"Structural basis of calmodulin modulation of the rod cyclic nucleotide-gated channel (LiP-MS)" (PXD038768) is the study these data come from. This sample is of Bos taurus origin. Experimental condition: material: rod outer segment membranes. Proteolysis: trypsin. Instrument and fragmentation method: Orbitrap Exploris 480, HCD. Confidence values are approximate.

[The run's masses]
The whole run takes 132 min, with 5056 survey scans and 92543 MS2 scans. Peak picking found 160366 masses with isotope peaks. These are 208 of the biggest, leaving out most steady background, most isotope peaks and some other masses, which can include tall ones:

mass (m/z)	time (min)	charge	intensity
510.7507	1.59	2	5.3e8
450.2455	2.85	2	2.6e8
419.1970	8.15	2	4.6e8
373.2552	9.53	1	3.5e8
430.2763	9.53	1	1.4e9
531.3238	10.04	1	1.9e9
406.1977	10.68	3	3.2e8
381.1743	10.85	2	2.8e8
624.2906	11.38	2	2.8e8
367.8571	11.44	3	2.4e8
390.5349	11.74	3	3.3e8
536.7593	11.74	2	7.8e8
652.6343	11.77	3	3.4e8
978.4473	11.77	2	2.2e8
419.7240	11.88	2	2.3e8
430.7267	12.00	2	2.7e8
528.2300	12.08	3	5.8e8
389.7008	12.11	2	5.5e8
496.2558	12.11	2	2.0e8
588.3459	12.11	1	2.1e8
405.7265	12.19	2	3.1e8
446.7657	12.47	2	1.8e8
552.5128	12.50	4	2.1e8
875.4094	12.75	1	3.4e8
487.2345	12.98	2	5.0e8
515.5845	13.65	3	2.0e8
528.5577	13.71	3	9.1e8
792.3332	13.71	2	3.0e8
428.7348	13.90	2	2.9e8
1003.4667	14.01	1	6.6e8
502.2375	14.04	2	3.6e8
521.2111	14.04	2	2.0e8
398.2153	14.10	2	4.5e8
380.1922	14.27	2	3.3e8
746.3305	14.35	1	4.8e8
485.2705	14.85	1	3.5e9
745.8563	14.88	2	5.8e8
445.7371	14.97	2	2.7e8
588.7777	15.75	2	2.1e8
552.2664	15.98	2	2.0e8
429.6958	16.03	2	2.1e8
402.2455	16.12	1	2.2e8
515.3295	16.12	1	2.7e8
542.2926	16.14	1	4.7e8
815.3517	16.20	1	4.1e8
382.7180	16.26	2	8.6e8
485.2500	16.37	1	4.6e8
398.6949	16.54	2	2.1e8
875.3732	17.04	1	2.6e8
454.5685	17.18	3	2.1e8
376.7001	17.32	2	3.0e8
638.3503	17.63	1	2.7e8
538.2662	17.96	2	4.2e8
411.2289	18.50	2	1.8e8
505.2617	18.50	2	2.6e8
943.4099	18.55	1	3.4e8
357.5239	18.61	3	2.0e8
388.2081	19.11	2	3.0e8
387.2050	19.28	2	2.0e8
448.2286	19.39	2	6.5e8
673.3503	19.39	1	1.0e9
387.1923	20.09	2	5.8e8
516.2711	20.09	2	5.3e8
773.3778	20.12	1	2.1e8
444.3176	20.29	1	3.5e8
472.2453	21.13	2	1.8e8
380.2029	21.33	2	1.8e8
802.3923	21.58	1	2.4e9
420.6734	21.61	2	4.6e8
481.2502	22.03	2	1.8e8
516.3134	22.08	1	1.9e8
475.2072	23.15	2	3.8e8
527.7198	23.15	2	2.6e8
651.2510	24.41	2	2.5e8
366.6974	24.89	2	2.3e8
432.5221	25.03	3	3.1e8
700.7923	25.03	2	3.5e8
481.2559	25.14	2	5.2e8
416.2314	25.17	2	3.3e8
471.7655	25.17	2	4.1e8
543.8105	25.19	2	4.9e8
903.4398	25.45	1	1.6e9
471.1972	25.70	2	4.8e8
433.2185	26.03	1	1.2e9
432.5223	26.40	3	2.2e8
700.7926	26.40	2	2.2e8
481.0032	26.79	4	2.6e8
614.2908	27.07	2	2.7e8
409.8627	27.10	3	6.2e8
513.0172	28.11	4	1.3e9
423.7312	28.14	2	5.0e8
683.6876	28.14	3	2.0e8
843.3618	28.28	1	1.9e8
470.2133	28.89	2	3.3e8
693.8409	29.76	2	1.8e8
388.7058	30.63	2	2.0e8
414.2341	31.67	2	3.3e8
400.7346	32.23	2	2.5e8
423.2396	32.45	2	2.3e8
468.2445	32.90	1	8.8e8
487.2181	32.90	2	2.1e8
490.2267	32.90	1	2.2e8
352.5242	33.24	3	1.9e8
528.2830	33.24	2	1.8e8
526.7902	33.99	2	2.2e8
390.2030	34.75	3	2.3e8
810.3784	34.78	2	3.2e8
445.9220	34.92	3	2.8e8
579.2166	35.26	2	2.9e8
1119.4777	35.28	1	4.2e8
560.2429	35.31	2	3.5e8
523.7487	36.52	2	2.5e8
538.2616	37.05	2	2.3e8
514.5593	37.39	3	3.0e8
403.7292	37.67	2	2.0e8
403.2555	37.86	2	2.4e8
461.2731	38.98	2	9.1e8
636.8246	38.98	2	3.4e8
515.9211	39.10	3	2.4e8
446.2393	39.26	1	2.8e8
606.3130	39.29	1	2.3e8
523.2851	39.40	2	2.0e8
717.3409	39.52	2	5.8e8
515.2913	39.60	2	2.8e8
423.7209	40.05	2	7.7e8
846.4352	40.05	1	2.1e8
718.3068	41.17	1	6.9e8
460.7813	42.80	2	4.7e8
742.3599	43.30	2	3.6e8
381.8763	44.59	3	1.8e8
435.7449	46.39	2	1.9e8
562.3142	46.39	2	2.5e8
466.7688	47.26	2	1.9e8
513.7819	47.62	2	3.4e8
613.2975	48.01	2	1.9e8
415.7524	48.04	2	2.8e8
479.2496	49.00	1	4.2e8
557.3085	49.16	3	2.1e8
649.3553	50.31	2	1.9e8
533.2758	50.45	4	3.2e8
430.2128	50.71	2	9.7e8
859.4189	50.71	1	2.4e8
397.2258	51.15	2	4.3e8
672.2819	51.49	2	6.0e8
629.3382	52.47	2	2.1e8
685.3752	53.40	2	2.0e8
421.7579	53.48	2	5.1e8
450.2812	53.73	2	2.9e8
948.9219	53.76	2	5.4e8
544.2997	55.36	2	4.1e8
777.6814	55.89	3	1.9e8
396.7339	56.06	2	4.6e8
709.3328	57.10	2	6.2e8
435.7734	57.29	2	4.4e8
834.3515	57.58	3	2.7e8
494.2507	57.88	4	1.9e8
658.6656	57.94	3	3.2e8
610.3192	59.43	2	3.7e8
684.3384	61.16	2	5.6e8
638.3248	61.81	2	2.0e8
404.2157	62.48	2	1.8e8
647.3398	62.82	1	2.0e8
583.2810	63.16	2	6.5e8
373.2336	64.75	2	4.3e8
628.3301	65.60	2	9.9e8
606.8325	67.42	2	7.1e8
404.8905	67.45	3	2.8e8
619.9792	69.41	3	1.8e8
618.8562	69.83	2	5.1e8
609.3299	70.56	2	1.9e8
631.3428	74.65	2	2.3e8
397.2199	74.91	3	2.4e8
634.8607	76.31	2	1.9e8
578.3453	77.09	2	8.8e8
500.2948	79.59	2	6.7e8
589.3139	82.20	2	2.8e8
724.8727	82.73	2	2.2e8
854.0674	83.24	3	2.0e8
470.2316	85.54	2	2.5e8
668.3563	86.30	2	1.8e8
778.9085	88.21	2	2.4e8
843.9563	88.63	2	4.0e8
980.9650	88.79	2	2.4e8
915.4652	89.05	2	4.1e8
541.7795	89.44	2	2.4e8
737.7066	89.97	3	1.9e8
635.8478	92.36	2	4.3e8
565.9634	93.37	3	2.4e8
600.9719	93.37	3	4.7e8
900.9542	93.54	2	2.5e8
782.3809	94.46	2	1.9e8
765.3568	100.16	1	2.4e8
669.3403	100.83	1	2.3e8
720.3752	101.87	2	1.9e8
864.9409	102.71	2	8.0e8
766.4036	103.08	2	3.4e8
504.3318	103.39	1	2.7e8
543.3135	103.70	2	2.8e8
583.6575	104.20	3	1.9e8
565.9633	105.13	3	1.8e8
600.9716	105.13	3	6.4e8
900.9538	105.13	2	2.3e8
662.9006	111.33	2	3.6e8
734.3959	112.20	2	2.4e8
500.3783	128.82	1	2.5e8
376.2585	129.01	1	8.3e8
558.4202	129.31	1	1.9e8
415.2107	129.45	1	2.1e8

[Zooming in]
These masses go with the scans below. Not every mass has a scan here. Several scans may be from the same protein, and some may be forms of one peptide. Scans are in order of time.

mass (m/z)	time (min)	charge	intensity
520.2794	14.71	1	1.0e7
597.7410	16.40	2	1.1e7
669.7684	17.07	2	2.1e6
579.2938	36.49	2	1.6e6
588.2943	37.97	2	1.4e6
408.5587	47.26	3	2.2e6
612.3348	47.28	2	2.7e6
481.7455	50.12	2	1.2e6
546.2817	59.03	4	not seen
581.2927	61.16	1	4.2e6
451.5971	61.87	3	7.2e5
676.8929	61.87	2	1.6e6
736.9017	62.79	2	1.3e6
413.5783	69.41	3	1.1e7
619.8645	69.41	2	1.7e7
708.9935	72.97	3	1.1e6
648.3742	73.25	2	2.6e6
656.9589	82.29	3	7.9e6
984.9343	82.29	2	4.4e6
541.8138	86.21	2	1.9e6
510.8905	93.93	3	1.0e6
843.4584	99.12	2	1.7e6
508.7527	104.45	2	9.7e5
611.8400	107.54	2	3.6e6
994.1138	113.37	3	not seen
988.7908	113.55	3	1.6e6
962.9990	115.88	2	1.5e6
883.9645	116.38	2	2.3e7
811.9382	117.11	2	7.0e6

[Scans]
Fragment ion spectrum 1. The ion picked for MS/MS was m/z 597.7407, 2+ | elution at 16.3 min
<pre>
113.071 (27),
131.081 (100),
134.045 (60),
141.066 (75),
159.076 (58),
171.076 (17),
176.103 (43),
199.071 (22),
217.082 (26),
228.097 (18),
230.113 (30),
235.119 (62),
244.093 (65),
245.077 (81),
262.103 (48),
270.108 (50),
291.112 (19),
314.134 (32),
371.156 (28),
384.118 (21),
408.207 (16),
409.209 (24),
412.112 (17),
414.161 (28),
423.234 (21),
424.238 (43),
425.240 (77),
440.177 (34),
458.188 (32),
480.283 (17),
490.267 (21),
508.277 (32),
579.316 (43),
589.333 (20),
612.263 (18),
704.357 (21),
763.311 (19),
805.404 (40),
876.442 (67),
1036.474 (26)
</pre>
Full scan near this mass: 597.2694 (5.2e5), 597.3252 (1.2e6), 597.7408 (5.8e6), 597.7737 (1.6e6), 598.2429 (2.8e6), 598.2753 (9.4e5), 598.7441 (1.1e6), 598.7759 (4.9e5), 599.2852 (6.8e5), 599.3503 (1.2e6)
Fragment assignments: 134.045 is y1; 262.103 is y2; 763.311 is y7; 159.076 is b2; 244.093 is y2-H2O; 245.077 is y2-NH3; 141.066 is b2-H2O; 270.108 is b3-H2O; 414.161 is b5-H2O; 612.263 is b7-H2O; 131.081 is a2; 199.071 is int(ES-H2O); 217.082 is int(ES); 230.113 is int(TQ); 314.134 is int(PTD); 371.156 is int(ESGP)
Match: GTESGPTDSTQD - fairly high, 90%
Source protein: Cyclic nucleotide-gated channel alpha-1 (CNGA1, Q00194)

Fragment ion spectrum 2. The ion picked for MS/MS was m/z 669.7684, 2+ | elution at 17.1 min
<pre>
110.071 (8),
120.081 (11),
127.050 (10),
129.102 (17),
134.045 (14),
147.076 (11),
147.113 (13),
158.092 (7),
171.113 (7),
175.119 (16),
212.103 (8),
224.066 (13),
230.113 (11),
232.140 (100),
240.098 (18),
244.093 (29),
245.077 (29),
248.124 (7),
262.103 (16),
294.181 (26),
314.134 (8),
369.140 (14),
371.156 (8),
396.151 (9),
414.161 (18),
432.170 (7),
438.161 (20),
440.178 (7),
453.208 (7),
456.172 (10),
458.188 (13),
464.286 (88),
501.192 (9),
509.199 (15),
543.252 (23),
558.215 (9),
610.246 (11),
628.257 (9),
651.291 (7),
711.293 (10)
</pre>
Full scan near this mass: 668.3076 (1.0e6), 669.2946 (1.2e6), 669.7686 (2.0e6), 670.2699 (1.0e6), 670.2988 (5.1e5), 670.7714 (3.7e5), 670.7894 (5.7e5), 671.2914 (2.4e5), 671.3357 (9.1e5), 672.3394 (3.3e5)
Fragment assignments: 134.045 is y1; 262.103 is y2; 432.170 is b5; 244.093 is y2-H2O; 245.077 is y2-NH3; 127.050 is b2-H2O; 414.161 is b5-H2O; 501.192 is b6-H2O; 558.215 is b7-H2O; 314.134 is int(PTD); 371.156 is int(ESGP)
Match: GSGTESGPTDSTQD - low, 60%; alternatively none of these - low, 40%
Source protein: Cyclic nucleotide-gated channel alpha-1 (CNGA1, Q00194), if the peptide is right

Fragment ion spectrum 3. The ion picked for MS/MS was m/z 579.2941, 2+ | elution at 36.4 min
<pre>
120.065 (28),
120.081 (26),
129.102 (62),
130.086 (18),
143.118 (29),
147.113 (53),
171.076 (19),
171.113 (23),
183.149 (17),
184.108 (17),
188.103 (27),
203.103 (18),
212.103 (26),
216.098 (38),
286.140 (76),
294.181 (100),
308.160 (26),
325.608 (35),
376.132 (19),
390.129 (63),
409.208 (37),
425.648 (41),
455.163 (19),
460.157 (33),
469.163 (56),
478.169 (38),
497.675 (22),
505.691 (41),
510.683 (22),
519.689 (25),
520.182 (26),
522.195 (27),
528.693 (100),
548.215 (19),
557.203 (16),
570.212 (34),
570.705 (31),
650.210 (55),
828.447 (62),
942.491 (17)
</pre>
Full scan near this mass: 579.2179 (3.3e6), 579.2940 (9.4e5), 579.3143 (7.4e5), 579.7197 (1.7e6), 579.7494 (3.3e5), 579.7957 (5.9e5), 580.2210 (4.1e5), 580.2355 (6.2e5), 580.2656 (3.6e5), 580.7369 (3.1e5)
Fragment assignments: 147.113 is y1; 828.447 is y7; 942.491 is y8; 216.098 is b2; 129.102 is y1-H2O; 130.086 is y1-NH3; 188.103 is a2
Match: NTNPNEVLEK - medium, 75%; alternatively none of these - very low, 25%
Source protein: Adducin 3 (ADD3, A0A3Q1NDE1), if the peptide is right

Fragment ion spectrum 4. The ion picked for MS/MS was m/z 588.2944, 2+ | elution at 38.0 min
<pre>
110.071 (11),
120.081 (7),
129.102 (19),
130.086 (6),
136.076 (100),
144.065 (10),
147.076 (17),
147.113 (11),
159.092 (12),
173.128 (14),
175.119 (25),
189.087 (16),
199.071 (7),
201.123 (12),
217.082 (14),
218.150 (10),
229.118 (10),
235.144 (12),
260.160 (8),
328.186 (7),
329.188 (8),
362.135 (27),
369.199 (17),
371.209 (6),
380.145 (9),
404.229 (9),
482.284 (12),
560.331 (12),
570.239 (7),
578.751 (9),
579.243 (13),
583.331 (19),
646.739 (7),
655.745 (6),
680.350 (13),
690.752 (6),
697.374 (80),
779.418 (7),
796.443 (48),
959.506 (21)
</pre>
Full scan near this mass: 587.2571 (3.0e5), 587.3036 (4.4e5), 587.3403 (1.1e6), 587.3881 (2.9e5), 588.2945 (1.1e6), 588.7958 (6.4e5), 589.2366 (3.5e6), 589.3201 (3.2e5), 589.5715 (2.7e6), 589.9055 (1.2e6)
Fragment assignments: 175.119 is y1; 369.199 is y3; 482.284 is y4; 583.331 is y5; 697.374 is y6; 796.443 is y7; 959.506 is y8; 217.082 is b2; 380.145 is b3; 680.350 is y6-NH3; 779.418 is y7-NH3; 199.071 is b2-H2O; 362.135 is b3-H2O; 189.087 is a2; 110.071 is imm. H; 136.076 is imm. Y
Match: DTYVNTIGHR - high, 99%
Source protein: Enoyl-CoA delta isomerase 1, mitochondrial (DCI, Q2NL38)

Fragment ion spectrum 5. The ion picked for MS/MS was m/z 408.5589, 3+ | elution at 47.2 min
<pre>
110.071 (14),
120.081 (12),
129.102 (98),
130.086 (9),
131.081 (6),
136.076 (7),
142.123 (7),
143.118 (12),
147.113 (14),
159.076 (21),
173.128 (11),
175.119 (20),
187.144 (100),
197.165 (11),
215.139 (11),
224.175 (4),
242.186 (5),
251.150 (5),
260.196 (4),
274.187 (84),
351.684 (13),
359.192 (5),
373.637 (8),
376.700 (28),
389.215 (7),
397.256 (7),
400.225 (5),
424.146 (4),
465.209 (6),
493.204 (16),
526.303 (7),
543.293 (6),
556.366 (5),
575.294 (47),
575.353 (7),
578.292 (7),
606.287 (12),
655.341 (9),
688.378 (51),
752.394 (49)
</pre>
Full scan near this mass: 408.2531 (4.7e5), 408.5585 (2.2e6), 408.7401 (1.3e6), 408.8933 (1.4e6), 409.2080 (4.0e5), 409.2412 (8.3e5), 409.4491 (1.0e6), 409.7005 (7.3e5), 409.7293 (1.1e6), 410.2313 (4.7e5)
Fragment assignments: 147.113 is y1; 260.196 is y2; 397.256 is y3; 526.303 is y4; 655.341 is y5; 752.394 is y6; 376.700 is y6++; 215.139 is b2; 129.102 is y1-H2O; 130.086 is y1-NH3; 242.186 is y2-H2O; 187.144 is a2; 493.204 is int(PEEH); 606.287 is int(PEEHI); 110.071 is imm. H
Match: TITGVPEEHIK - high, 99%
Source protein: NADH dehydrogenase [ubiquinone] iron-sulfur protein 4, mitochondrial (NDUFS4, Q02375)

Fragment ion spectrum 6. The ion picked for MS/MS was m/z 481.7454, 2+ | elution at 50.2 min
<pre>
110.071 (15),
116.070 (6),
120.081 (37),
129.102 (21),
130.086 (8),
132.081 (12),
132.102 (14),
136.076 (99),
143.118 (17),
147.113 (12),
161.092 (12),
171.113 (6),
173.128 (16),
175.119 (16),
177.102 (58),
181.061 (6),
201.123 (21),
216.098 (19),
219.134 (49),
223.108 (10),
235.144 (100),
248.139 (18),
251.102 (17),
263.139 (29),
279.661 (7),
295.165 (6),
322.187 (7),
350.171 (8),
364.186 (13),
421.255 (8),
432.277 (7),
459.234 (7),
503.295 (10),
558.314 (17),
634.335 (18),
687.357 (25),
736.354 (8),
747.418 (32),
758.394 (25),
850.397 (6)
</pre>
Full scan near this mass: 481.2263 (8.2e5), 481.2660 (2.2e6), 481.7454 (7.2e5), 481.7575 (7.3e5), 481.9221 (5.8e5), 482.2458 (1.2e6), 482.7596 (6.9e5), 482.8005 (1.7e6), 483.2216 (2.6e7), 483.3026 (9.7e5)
Fragment assignments: 175.119 is y1; 322.187 is y2; 421.255 is y3; 558.314 is y4; 279.661 is y4++; 687.357 is y5; 758.394 is y6; 177.102 is a1; 248.139 is a2; 110.071 is imm. H; 120.081 is imm. F
Match: (cam)-FAEHVFR - fairly high, 85%; alternatively none of these - very low, 15%
Source protein: Hippocalcin-like protein 1 (HPCAL1, P29105) (or a close relative)

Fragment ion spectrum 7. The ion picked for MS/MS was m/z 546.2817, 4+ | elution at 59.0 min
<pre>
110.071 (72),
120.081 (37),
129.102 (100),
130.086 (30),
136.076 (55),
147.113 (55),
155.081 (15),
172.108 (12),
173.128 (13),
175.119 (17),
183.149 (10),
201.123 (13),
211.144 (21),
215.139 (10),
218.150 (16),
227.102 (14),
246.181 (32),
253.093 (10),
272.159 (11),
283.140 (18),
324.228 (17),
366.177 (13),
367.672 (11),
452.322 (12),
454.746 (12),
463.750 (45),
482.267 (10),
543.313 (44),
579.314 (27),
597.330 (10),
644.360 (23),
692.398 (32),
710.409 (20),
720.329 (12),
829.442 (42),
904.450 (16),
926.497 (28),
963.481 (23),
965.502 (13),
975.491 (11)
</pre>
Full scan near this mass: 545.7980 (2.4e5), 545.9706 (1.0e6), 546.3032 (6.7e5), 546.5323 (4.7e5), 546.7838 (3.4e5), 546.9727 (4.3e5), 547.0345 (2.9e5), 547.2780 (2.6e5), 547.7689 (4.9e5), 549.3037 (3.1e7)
Fragment assignments: 147.113 is y1; 246.181 is y2; 965.502 is y8; 366.177 is b3; 129.102 is y1-H2O; 130.086 is y1-NH3; 597.330 is y5-NH3; 201.123 is a2; 110.071 is imm. H; 120.081 is imm. F; 136.076 is imm. Y
Match: IDHAGFSPHAAIYSTRPDVK - low, 60%; alternatively none of these - low, 40%
Source protein: Adducin 3 (ADD3, A0A3Q1NDE1), if the peptide is right

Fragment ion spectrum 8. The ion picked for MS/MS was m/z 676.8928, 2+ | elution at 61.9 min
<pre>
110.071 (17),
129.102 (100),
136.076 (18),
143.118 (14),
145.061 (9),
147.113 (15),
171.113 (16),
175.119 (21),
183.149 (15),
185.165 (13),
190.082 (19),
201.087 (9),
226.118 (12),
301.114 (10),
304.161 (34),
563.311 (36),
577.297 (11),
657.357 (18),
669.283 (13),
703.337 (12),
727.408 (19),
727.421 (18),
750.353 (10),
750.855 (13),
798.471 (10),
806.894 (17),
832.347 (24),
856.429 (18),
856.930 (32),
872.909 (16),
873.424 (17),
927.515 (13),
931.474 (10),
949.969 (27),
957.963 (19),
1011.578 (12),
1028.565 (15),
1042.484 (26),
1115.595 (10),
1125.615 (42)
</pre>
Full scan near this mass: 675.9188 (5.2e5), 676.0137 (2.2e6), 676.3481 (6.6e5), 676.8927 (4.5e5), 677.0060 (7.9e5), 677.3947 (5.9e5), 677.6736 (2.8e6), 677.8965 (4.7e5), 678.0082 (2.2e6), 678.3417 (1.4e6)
Fragment assignments: 147.113 is y1; 798.471 is y7; 927.515 is y8; 1028.565 is y9; 1125.615 is y10; 563.311 is y10++; 129.102 is y1-H2O
Match: KVPTEAPQLELK - high, 99%
Source protein: BRO1 domain-containing protein BROX (BROX, A0AAA9S9F0)

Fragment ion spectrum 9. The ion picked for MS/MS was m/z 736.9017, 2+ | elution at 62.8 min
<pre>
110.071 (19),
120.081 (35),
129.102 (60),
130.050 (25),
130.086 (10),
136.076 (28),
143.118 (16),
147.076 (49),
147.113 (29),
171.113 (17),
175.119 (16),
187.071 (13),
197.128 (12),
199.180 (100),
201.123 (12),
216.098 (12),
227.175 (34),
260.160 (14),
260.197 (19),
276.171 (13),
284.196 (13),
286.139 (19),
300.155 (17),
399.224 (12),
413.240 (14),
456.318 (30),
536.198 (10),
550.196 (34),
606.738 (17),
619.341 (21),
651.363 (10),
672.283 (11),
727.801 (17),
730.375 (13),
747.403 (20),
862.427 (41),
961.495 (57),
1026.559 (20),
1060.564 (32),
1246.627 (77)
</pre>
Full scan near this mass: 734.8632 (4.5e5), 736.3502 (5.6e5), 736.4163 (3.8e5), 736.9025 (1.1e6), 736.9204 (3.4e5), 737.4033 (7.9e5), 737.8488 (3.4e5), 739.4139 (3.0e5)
Fragment assignments: 147.113 is y1; 260.197 is y2; 619.341 is y6; 747.403 is y7; 862.427 is y8; 961.495 is y9; 1060.564 is y10; 1246.627 is y12; 227.175 is b2; 284.196 is b3; 413.240 is b4; 129.102 is y1-H2O; 130.086 is y1-NH3; 730.375 is y7-NH3; 199.180 is a2; 143.118 is int(IG-CO); 171.113 is int(IG); 187.071 is int(GE); 216.098 is int(TN); 286.139 is int(GEV); 300.155 is int(IGE); 399.224 is int(IGEV)
Match: IIGEVVDQGSTNLK - high, 99%
Source protein: Adducin 3 (ADD3, A0A3Q1NDE1)

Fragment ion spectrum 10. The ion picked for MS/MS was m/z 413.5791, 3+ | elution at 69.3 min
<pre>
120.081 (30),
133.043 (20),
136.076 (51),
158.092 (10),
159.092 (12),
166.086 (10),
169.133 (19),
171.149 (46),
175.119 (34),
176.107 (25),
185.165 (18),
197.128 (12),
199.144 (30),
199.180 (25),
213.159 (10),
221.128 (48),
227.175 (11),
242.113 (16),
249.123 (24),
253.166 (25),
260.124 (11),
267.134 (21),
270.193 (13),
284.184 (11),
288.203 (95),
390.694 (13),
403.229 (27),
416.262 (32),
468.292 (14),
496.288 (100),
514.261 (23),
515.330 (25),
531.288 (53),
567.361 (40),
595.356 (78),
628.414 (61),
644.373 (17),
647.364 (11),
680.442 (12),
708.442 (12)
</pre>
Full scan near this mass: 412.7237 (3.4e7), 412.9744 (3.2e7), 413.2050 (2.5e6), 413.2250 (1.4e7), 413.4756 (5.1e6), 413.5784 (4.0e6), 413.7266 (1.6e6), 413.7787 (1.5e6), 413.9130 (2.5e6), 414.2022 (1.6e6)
Fragment assignments: 175.119 is y1; 288.203 is y2; 403.229 is y3; 531.288 is y4; 644.373 is y5; 270.193 is b2; 496.288 is b4; 595.356 is b5; 708.442 is b6; 158.092 is y1-NH3; 514.261 is y4-NH3; 253.166 is b2-NH3; 468.292 is a4; 567.361 is a5; 680.442 is a6; 185.165 is int(VL-CO); 213.159 is int(VL)
Match: LRPEVLQDLR - high, 99%
Source protein: Hippocalcin-like protein 1 (HPCAL1, P29105)

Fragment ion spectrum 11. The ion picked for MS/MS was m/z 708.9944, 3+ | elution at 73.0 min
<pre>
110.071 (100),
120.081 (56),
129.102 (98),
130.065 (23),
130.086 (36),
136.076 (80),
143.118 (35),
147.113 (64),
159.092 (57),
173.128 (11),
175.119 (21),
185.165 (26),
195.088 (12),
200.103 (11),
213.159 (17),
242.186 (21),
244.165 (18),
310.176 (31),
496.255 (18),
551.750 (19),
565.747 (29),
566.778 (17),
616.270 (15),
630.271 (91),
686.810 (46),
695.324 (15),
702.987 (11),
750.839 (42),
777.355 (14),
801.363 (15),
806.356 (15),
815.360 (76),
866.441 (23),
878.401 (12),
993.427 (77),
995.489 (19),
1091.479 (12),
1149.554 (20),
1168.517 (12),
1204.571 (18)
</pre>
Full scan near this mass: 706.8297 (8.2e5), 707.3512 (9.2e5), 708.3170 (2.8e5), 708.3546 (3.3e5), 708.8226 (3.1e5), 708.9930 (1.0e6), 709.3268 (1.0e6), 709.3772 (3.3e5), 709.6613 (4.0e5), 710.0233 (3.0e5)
Fragment assignments: 147.113 is y1; 310.176 is y2; 496.255 is y3; 866.441 is y6; 995.489 is y7; 566.778 is y8++; 777.355 is b6; 878.401 is b7; 993.427 is b8; 565.747 is b9++; 630.271 is b10++; 686.810 is b11++; 750.839 is b12++; 815.360 is b13++; 129.102 is y1-H2O; 130.086 is y1-NH3; 806.356 is b13-H2O++; 702.987 is precursor-H2O+++; 110.071 is imm. H; 120.081 is imm. F; 136.076 is imm. Y; 159.092 is imm. W
Match: RENTEFTDHELQEWYK - high, 99%
Source protein: Hippocalcin-like protein 1 (HPCAL1, P29105)

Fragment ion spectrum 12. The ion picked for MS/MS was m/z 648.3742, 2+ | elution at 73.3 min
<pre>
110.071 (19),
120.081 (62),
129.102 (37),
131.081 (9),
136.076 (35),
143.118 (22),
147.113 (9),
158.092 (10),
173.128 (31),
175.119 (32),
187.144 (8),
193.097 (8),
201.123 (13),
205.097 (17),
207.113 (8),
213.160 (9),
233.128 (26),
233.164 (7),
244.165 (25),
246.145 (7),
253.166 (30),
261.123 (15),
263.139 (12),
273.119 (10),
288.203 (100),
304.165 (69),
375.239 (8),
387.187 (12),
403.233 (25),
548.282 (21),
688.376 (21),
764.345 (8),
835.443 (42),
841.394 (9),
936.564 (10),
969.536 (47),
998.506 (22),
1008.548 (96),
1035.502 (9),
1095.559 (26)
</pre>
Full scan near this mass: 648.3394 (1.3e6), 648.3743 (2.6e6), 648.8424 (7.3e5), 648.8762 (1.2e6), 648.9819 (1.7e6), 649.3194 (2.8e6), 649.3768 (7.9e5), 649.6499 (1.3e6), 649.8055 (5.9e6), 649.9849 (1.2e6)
Fragment assignments: 175.119 is y1; 288.203 is y2; 403.233 is y3; 969.536 is y8; 1008.548 is b8; 158.092 is y1-NH3; 143.118 is a1
Match: (cam)-LRPEVLQDLR - very low, 35%; alternatively none of these - medium, 65%
Source protein: Hippocalcin-like protein 1 (HPCAL1, P29105), if the peptide is right

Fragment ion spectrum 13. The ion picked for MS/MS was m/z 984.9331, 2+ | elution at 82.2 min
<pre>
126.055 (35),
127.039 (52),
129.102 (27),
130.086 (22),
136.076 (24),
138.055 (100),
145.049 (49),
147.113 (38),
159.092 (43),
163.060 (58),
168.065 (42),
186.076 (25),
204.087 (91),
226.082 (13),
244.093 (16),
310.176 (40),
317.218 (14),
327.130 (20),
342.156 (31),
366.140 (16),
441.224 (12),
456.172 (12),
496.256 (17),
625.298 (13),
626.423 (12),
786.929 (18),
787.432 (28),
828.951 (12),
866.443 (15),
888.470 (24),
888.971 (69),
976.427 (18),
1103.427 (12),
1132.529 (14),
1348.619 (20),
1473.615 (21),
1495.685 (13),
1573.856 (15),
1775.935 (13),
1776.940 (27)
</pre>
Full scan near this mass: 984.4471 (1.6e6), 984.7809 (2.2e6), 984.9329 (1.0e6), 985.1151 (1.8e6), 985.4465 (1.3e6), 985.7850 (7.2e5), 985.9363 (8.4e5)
Against scan 11, this peptide measures about 156.11 Da lighter. Recurring here: that scan's y1, y2, y3 and y6.
Fragment assignments: 147.113 is y1; 310.176 is y2; 496.256 is y3; 625.298 is y4; 866.443 is y6; 1348.619 is y10; 1495.685 is y11; 244.093 is b2; 1103.427 is b9; 1473.615 is b12; 129.102 is y1-H2O; 130.086 is y1-NH3; 226.082 is b2-H2O; 327.130 is b3-H2O; 456.172 is b4-H2O; 976.427 is precursor-NH3++; 136.076 is imm. Y; 159.092 is imm. W
Match: ENTEFTDHELQEWYK - high, 99%
Source protein: Hippocalcin-like protein 1 (HPCAL1, P29105)

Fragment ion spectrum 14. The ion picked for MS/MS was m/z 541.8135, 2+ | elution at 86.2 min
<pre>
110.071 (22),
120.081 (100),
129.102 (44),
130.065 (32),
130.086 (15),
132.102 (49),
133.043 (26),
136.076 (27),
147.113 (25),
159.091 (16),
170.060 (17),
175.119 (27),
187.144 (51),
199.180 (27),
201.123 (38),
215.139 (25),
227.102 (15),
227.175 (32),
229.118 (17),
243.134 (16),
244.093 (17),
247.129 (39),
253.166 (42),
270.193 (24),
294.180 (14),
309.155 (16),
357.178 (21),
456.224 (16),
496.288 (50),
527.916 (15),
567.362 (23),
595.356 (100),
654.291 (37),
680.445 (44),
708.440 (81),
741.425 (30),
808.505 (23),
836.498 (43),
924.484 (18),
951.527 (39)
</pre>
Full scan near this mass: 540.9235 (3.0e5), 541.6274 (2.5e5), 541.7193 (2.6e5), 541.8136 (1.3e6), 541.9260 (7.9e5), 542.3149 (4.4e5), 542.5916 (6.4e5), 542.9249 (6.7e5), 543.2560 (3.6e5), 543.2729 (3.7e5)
Against scan 10, this peptide measures about 156.10 Da lighter. Recurring here: that scan's b2, b4, b5 and b6. Shifted by that mass: that scan's y2 to 132.102 (y1 here), y3 to 247.129 (y2 here).
Fragment assignments: 132.102 is y1; 247.129 is y2; 270.193 is b2; 496.288 is b4; 595.356 is b5; 708.440 is b6; 836.498 is b7; 951.527 is b8; 229.118 is y2-H2O; 357.178 is y3-H2O; 253.166 is b2-NH3; 567.362 is a5; 680.445 is a6; 808.505 is a7
Match: LRPEVLQDL - high, 99%
Source protein: Hippocalcin-like protein 1 (HPCAL1, P29105)

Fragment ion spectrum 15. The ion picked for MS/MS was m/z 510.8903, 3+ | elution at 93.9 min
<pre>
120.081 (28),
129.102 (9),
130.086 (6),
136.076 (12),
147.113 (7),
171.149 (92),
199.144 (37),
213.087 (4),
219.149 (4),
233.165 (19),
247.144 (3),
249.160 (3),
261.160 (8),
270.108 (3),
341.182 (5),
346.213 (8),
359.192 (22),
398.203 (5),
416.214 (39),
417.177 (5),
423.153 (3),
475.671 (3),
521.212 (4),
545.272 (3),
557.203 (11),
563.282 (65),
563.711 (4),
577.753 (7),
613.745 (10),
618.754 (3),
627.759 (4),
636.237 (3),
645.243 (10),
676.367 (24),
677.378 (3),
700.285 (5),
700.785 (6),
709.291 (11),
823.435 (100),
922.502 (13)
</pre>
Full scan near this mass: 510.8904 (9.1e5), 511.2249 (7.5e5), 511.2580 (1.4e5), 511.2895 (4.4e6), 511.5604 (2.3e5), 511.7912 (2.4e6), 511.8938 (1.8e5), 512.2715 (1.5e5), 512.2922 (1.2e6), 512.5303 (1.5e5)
Fragment assignments: 147.113 is y1; 627.759 is y11++; 709.291 is y12++; 129.102 is y1-H2O; 130.086 is y1-NH3; 618.754 is y11-H2O++; 700.285 is y12-H2O++; 700.785 is y12-NH3++; 249.160 is a2; 120.081 is imm. F; 136.076 is imm. Y
Match: IYANFFPYGDASK and a calcium ion in place of two protons (+37.947 Da), position not fixed by the fragments - very low, 35%; alternatively none of these - medium, 65%
Source protein: Hippocalcin-like protein 1 (HPCAL1, P29105) (or a close relative), if the peptide is right

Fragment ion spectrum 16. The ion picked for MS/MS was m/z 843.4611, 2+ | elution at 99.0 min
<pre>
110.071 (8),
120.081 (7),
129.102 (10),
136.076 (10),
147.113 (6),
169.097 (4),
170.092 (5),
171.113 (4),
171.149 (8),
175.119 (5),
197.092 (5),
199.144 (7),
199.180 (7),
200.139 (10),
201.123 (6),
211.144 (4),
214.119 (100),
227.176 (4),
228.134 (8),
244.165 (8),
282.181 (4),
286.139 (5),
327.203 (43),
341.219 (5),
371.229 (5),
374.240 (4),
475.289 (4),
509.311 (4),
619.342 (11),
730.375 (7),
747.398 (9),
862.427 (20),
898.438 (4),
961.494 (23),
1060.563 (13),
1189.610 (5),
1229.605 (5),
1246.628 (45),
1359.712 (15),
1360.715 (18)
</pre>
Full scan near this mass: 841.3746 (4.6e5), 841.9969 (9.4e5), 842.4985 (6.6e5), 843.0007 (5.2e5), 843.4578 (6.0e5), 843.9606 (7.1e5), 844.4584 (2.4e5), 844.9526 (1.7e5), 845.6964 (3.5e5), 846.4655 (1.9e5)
Compared with scan 9, this peptide measures about 213.12 Da heavier. Shared peaks include scan 9's y1, y6, y7, y8, y9, y10 and y12.
Fragment assignments: 147.113 is y1; 374.240 is y3; 475.289 is y4; 619.342 is y6; 747.398 is y7; 862.427 is y8; 961.494 is y9; 1060.563 is y10; 1189.610 is y11; 1246.628 is y12; 1359.712 is y13; 214.119 is b2; 327.203 is b3; 129.102 is y1-H2O; 730.375 is y7-NH3; 1229.605 is y12-NH3; 197.092 is b2-NH3; 171.113 is int(IG); 171.149 is int(VV-CO); 199.144 is int(VV); 199.180 is int(II-CO); 200.139 is int(NI-CO); 227.176 is int(II); 228.134 is int(NI); 286.139 is int(GEV); 341.219 is int(NII); 1360.715 is y13 M+1
Match: VNIIGEVVDQGSTNLK - high, 99%
Source protein: Adducin 3 (ADD3, A0A3Q1NDE1)

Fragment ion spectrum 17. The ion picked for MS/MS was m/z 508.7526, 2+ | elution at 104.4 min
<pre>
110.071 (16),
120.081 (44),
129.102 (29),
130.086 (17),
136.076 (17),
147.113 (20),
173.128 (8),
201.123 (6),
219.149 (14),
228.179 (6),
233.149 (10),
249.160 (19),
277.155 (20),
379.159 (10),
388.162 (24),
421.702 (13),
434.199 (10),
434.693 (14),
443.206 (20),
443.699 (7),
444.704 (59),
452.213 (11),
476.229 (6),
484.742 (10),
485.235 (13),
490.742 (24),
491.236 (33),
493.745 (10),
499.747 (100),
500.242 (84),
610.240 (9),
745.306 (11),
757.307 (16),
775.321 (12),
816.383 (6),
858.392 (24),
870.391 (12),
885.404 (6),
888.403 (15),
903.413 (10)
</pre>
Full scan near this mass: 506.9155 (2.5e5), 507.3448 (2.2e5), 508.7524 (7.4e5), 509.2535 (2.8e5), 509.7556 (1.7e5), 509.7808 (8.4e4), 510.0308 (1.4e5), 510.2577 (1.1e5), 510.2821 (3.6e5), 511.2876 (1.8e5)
Fragment assignments: 147.113 is y1; 816.383 is y6; 903.413 is y7; 452.213 is y7++; 201.123 is b2; 610.240 is b5; 757.307 is b6; 870.391 is b7; 129.102 is y1-H2O; 130.086 is y1-NH3; 885.404 is y7-H2O; 443.206 is y7-H2O++; 443.699 is y7-NH3++; 173.128 is a2; 499.747 is precursor-H2O++; 500.242 is precursor-NH3++; 120.081 is imm. F
Match: LSLEEFIK and a calcium ion in place of two protons (+37.947 Da), position not fixed by the fragments - fairly high, 90%
Source protein: Hippocalcin-like protein 1 (HPCAL1, P29105)

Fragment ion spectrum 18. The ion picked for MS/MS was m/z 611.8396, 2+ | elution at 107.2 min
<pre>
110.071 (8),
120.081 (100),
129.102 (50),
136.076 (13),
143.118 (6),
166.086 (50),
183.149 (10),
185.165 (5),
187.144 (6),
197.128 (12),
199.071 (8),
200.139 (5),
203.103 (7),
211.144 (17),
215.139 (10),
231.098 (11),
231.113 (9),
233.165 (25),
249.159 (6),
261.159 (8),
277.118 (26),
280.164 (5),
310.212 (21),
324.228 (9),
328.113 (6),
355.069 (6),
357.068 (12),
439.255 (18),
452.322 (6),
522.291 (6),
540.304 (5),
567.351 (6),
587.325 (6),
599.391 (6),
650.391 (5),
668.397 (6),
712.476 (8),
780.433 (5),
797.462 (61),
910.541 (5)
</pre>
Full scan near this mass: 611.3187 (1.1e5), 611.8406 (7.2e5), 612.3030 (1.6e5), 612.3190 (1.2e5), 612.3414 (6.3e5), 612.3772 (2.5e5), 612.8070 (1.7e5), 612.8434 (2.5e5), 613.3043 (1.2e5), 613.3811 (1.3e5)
Fragment assignments: 166.086 is y1; 261.159 is b2; 599.391 is b5; 712.476 is b6; 277.118 is y2-H2O; 910.541 is b8-H2O; 233.165 is a2; 324.228 is int(PLI); 439.255 is int(PLID); 452.322 is int(LKPL); 540.304 is int(PLIDT); 120.081 is imm. F
Match: FLKPLIDTEF - medium, 80%; alternatively none of these - very low, 20%
Source protein: Cyclic nucleotide-gated channel alpha-1 (CNGA1, Q00194), if the peptide is right

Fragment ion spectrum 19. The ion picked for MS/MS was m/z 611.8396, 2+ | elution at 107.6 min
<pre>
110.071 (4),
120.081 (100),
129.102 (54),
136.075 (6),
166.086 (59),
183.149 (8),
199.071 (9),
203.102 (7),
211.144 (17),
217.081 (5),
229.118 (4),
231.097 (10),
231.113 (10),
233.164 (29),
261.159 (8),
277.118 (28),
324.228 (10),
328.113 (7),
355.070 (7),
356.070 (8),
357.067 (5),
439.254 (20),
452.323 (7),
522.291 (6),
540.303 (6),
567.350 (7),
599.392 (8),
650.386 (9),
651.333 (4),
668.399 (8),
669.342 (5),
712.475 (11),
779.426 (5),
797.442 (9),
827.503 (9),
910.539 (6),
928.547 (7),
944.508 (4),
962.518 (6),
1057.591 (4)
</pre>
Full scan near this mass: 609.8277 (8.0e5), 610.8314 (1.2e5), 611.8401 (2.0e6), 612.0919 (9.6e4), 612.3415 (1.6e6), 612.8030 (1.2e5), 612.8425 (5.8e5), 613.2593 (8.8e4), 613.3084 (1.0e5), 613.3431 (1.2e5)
Fragment assignments: 166.086 is y1; 962.518 is y8; 261.159 is b2; 599.392 is b5; 712.475 is b6; 827.503 is b7; 928.547 is b8; 1057.591 is b9; 277.118 is y2-H2O; 944.508 is y8-H2O; 910.539 is b8-H2O; 233.164 is a2; 183.149 is int(PL-CO); 199.071 is int(DT-H2O); 203.102 is int(TE-CO); 211.144 is int(PL); 217.081 is int(DT); 229.118 is int(ID); 231.097 is int(TE); 324.228 is int(PLI); 439.254 is int(PLID); 452.323 is int(LKPL); 540.303 is int(PLIDT); 669.342 is int(PLIDTE); 120.081 is imm. F
Match: FLKPLIDTEF - high, 99%
Source protein: Cyclic nucleotide-gated channel alpha-1 (CNGA1, Q00194)

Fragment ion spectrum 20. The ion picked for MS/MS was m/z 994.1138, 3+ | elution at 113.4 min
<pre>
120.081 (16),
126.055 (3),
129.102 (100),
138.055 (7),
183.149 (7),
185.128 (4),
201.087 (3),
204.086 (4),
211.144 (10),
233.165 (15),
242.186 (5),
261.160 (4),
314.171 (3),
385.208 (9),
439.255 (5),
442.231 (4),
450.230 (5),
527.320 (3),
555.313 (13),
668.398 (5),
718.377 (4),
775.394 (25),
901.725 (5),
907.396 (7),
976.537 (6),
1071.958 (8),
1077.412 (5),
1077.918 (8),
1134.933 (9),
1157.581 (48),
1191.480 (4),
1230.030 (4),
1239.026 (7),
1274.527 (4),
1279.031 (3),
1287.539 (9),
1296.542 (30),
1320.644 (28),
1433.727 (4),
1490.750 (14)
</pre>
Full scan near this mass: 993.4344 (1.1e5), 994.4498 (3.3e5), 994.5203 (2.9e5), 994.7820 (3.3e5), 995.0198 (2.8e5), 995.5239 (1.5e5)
Fragment assignments: no assignments
Match: no reliable match

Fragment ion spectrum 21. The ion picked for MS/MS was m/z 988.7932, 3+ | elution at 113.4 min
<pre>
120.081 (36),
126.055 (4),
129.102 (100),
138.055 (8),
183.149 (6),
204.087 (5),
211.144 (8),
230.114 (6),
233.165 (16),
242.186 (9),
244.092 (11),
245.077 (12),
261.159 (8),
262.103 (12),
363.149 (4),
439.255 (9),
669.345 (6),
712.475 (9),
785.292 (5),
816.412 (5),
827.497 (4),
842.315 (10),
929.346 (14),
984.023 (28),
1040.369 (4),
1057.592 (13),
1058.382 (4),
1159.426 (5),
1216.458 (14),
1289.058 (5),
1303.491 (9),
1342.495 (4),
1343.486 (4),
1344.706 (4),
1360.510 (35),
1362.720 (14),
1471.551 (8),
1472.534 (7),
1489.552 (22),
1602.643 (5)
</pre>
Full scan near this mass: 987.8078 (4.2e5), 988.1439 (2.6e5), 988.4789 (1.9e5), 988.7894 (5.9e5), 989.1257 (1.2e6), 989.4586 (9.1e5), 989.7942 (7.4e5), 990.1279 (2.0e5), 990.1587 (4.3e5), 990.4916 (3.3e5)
Against scan 19, the neutral mass is about 1741.69 Da heavier. The peaks in common include that scan's b2, b6, b7 and b9.
Fragment assignments: 262.103 is y2; 363.149 is y3; 785.292 is y7; 842.315 is y8; 929.346 is y9; 1058.382 is y10; 1159.426 is y11; 1216.458 is y12; 1303.491 is y13; 1360.510 is y14; 1489.552 is y15; 1602.643 is y16; 261.159 is b2; 712.475 is b6; 827.497 is b7; 1057.592 is b9; 1362.720 is b12; 244.092 is y2-H2O; 245.077 is y2-NH3; 1040.369 is y10-H2O; 1342.495 is y14-H2O; 1343.486 is y14-NH3; 1471.551 is y15-H2O; 1472.534 is y15-NH3; 233.165 is a2; 183.149 is int(PL-CO); 211.144 is int(PL); 230.114 is int(TQ); 242.186 is int(LK); 439.255 is int(PLID); 669.345 is int(PLIDTE); 120.081 is imm. F
Match: FLKPLIDTEFSAIEGSGTESGPTDSTQD with a sodium ion in place of a proton (+21.982 Da); the site is not settled - fairly high, 90%
Source protein: Cyclic nucleotide-gated channel alpha-1 (CNGA1, Q00194)

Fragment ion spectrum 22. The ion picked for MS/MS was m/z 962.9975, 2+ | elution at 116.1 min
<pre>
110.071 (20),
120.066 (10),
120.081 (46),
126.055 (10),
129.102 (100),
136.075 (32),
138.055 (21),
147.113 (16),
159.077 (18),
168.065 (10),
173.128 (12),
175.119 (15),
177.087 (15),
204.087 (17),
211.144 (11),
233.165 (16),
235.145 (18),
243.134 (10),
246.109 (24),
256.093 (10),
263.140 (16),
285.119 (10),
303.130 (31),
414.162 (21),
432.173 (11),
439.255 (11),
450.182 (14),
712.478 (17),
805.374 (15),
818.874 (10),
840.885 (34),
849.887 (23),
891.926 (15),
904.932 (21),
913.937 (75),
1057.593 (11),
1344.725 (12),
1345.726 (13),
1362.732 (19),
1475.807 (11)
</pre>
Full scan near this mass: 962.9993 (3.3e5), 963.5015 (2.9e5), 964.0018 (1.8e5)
Compared with scan 21, this peptide measures about 1039.38 Da lighter. The peaks in common include scan 21's b6, b9 and b12. Shifted by that mass: that scan's y15 to 450.182 (y5 here).
Fragment assignments: 120.066 is y1; 177.087 is y2; 450.182 is y5; 712.478 is b6; 1057.593 is b9; 1362.732 is b12; 1475.807 is b13; 159.077 is y2-H2O; 246.109 is y3-H2O; 303.130 is y4-H2O; 432.173 is y5-H2O; 1344.725 is b12-H2O; 233.165 is a2; 439.255 is int(PLID); 120.081 is imm. F; 1345.726 is b12-H2O M+1
Match: FLKPLIDTEFSAIEGSGT - fairly high, 90%
Source protein: Cyclic nucleotide-gated channel alpha-1 (CNGA1, Q00194)

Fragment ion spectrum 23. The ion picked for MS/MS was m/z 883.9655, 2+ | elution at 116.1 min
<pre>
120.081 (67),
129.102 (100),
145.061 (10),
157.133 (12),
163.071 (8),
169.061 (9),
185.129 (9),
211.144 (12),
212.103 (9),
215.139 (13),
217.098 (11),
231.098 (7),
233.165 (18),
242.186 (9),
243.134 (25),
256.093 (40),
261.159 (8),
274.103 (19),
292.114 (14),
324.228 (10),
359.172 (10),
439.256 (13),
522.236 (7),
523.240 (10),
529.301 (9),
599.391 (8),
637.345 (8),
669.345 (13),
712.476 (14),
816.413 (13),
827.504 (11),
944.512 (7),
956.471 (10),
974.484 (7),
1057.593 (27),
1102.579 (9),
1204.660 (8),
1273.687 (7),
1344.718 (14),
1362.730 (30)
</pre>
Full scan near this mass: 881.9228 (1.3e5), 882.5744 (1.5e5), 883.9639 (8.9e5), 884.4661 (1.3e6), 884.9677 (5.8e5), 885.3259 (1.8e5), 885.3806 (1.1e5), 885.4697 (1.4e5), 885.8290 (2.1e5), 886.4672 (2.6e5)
Compared with scan 22, the neutral mass is about 158.06 Da lighter. Recurring here: that scan's b6, b9 and b12. Moved by the same mass: scan 22's y5 to 292.114 (y3 here).
Fragment assignments: 163.071 is y2; 292.114 is y3; 261.159 is b2; 599.391 is b5; 712.476 is b6; 827.504 is b7; 1057.593 is b9; 529.301 is b9++; 1204.660 is b10; 1362.730 is b12; 145.061 is y2-H2O; 274.103 is y3-H2O; 1273.687 is b11-H2O; 637.345 is b11-H2O++; 1344.718 is b12-H2O; 233.165 is a2; 157.133 is int(AI-CO); 185.129 is int(AI); 211.144 is int(PL); 215.139 is int(IE-CO); 231.098 is int(TE); 242.186 is int(LK); 243.134 is int(IE); 324.228 is int(PLI); 439.256 is int(PLID); 669.345 is int(PLIDTE); 120.081 is imm. F
Match: FLKPLIDTEFSAIEGS - high, 99%
Source protein: Cyclic nucleotide-gated channel alpha-1 (CNGA1, Q00194)

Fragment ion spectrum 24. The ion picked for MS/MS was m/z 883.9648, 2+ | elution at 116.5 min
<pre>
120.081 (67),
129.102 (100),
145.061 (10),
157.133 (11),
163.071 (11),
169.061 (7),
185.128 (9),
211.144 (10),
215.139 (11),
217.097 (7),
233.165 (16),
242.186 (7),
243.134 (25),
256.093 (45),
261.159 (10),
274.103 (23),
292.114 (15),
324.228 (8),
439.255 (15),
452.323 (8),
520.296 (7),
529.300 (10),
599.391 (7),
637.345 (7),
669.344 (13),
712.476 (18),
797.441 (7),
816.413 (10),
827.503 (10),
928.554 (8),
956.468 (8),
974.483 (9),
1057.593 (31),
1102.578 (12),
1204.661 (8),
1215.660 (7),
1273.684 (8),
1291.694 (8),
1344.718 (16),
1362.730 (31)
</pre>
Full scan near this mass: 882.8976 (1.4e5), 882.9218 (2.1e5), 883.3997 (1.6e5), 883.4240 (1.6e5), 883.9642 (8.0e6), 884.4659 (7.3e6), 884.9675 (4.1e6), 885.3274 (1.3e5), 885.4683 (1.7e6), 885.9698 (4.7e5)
The same precursor as scan 23 and at about the same time. Recurring here: scan 23's b6, b7, b9, b9++, b10, b12, y2 and y3.
Fragment assignments: 163.071 is y2; 292.114 is y3; 261.159 is b2; 599.391 is b5; 712.476 is b6; 827.503 is b7; 928.554 is b8; 1057.593 is b9; 529.300 is b9++; 1204.661 is b10; 1291.694 is b11; 1362.730 is b12; 145.061 is y2-H2O; 274.103 is y3-H2O; 520.296 is b9-H2O++; 1273.684 is b11-H2O; 637.345 is b11-H2O++; 1344.718 is b12-H2O; 233.165 is a2; 157.133 is int(AI-CO); 185.128 is int(AI); 211.144 is int(PL); 215.139 is int(IE-CO); 242.186 is int(LK); 243.134 is int(IE); 324.228 is int(PLI); 439.255 is int(PLID); 452.323 is int(LKPL); 669.344 is int(PLIDTE); 120.081 is imm. F
Match: FLKPLIDTEFSAIEGS - high, 99%
Source protein: Cyclic nucleotide-gated channel alpha-1 (CNGA1, Q00194)

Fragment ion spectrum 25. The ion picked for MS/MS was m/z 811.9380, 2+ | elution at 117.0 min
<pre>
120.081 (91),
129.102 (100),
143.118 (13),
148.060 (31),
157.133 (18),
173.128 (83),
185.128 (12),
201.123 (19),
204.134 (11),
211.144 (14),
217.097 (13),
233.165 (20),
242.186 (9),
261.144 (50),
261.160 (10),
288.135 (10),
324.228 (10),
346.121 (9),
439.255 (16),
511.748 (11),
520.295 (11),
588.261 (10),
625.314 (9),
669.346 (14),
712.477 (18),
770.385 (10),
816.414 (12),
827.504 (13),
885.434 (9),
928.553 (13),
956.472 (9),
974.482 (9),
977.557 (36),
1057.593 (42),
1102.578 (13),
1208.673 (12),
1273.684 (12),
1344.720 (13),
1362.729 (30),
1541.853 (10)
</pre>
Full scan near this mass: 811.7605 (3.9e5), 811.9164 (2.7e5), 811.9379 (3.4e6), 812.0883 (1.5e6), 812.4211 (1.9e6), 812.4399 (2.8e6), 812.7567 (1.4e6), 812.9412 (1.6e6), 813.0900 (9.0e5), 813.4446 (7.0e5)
Against scan 24, the neutral mass is about 144.05 Da lighter. Recurring here: that scan's b2, b6, b7, b8, b9 and b12. Moved by the same mass: scan 24's y3 to 148.060 (y1 here).
Fragment assignments: 148.060 is y1; 261.144 is y2; 261.160 is b2; 712.477 is b6; 827.504 is b7; 928.553 is b8; 1057.593 is b9; 1362.729 is b12; 520.295 is b9-H2O++; 1273.684 is b11-H2O; 1344.720 is b12-H2O; 233.165 is a2; 157.133 is int(AI-CO); 185.128 is int(AI); 211.144 is int(PL); 242.186 is int(LK); 324.228 is int(PLI); 439.255 is int(PLID); 669.346 is int(PLIDTE); 120.081 is imm. F
Match: FLKPLIDTEFSAIE - high, 99%
Source protein: Cyclic nucleotide-gated channel alpha-1 (CNGA1, Q00194)

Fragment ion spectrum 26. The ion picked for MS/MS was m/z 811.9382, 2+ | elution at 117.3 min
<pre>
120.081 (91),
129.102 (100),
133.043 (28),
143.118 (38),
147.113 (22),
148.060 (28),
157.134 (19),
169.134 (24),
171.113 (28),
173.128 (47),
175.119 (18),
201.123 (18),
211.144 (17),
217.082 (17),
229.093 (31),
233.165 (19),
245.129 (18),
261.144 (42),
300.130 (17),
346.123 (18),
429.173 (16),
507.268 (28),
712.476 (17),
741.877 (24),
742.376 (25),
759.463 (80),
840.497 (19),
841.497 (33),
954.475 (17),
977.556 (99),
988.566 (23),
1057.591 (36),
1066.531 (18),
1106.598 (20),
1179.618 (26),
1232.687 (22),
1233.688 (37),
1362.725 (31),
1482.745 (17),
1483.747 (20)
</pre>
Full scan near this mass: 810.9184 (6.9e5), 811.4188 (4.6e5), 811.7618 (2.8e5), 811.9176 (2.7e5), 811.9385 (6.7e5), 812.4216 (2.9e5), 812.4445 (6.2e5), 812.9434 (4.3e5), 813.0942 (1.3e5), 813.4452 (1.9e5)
The same precursor as scan 25 and at about the same time. Shared peaks include scan 25's b6, b9, b12, y1 and y2.
Fragment assignments: 148.060 is y1; 261.144 is y2; 712.476 is b6; 1057.591 is b9; 1362.725 is b12; 233.165 is a2; 346.123 is int(DTE); 120.081 is imm. F
Match: FLKPLIDTEFSAIE - medium, 75%; alternatively none of these - very low, 25%
Source protein: Cyclic nucleotide-gated channel alpha-1 (CNGA1, Q00194), if the peptide is right

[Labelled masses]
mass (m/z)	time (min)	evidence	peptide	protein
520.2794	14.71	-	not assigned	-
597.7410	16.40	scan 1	GTESGPTDSTQD	CNGA1
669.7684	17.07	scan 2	GSGTESGPTDSTQD (uncertain)	CNGA1, if the peptide is right
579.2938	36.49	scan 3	NTNPNEVLEK (uncertain)	ADD3, if the peptide is right
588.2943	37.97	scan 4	DTYVNTIGHR	DCI
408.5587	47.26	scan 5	TITGVPEEHIK	NDUFS4
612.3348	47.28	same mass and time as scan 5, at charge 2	TITGVPEEHIK	NDUFS4
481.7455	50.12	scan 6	(cam)-FAEHVFR	HPCAL1 (or a close relative)
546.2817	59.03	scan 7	IDHAGFSPHAAIYSTRPDVK (uncertain)	ADD3, if the peptide is right
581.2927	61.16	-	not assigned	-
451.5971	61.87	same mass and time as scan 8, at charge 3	KVPTEAPQLELK	BROX
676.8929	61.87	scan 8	KVPTEAPQLELK	BROX
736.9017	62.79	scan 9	IIGEVVDQGSTNLK	ADD3
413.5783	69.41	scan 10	LRPEVLQDLR	HPCAL1
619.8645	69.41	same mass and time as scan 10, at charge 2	LRPEVLQDLR	HPCAL1
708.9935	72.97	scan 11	RENTEFTDHELQEWYK	HPCAL1
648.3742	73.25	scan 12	(cam)-LRPEVLQDLR (only a guess)	HPCAL1, if the peptide is right
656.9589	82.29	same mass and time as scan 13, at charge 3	ENTEFTDHELQEWYK	HPCAL1
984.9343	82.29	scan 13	ENTEFTDHELQEWYK	HPCAL1
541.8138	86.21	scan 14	LRPEVLQDL	HPCAL1
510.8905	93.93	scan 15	IYANFFPYGDASK plus a calcium ion in place of two protons (+37.947 Da), site not determined (only a guess)	HPCAL1 (or a close relative), if the peptide is right
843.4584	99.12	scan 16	VNIIGEVVDQGSTNLK	ADD3
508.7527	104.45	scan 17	LSLEEFIK with a calcium ion in place of two protons (+37.947 Da) (unlocalised)	HPCAL1
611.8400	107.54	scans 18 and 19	FLKPLIDTEF	CNGA1
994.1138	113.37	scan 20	not assigned	-
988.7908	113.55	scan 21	FLKPLIDTEFSAIEGSGTESGPTDSTQD with a sodium ion in place of a proton (+21.982 Da); the site is not settled	CNGA1
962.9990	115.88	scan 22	FLKPLIDTEFSAIEGSGT	CNGA1
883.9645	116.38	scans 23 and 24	FLKPLIDTEFSAIEGS	CNGA1
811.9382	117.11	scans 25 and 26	FLKPLIDTEFSAIE	CNGA1

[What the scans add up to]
- Scans 1, 19, 21, 22, 23, 24 and 25: 6 peptides of Cyclic nucleotide-gated channel alpha-1 (CNGA1, Q00194). These scans cover residues 663-690 of its 690 residues. Scans 2, 18 and 26 may belong here too.
- Scans 6, 10, 11, 13, 14 and 17: 6 peptides of Hippocalcin-like protein 1 (HPCAL1, P29105). These scans cover residues 8-32, 64-70 and 164-171 of its 193 residues. 1 of the peptides could also come from a close relative. Scans 12 and 15 may belong here too.
- Scans 9 and 16: 2 peptides of Adducin 3 (ADD3, A0A3Q1NDE1). These scans cover residues 192-207 of its 706 residues. Scans 3 and 7 may belong here too.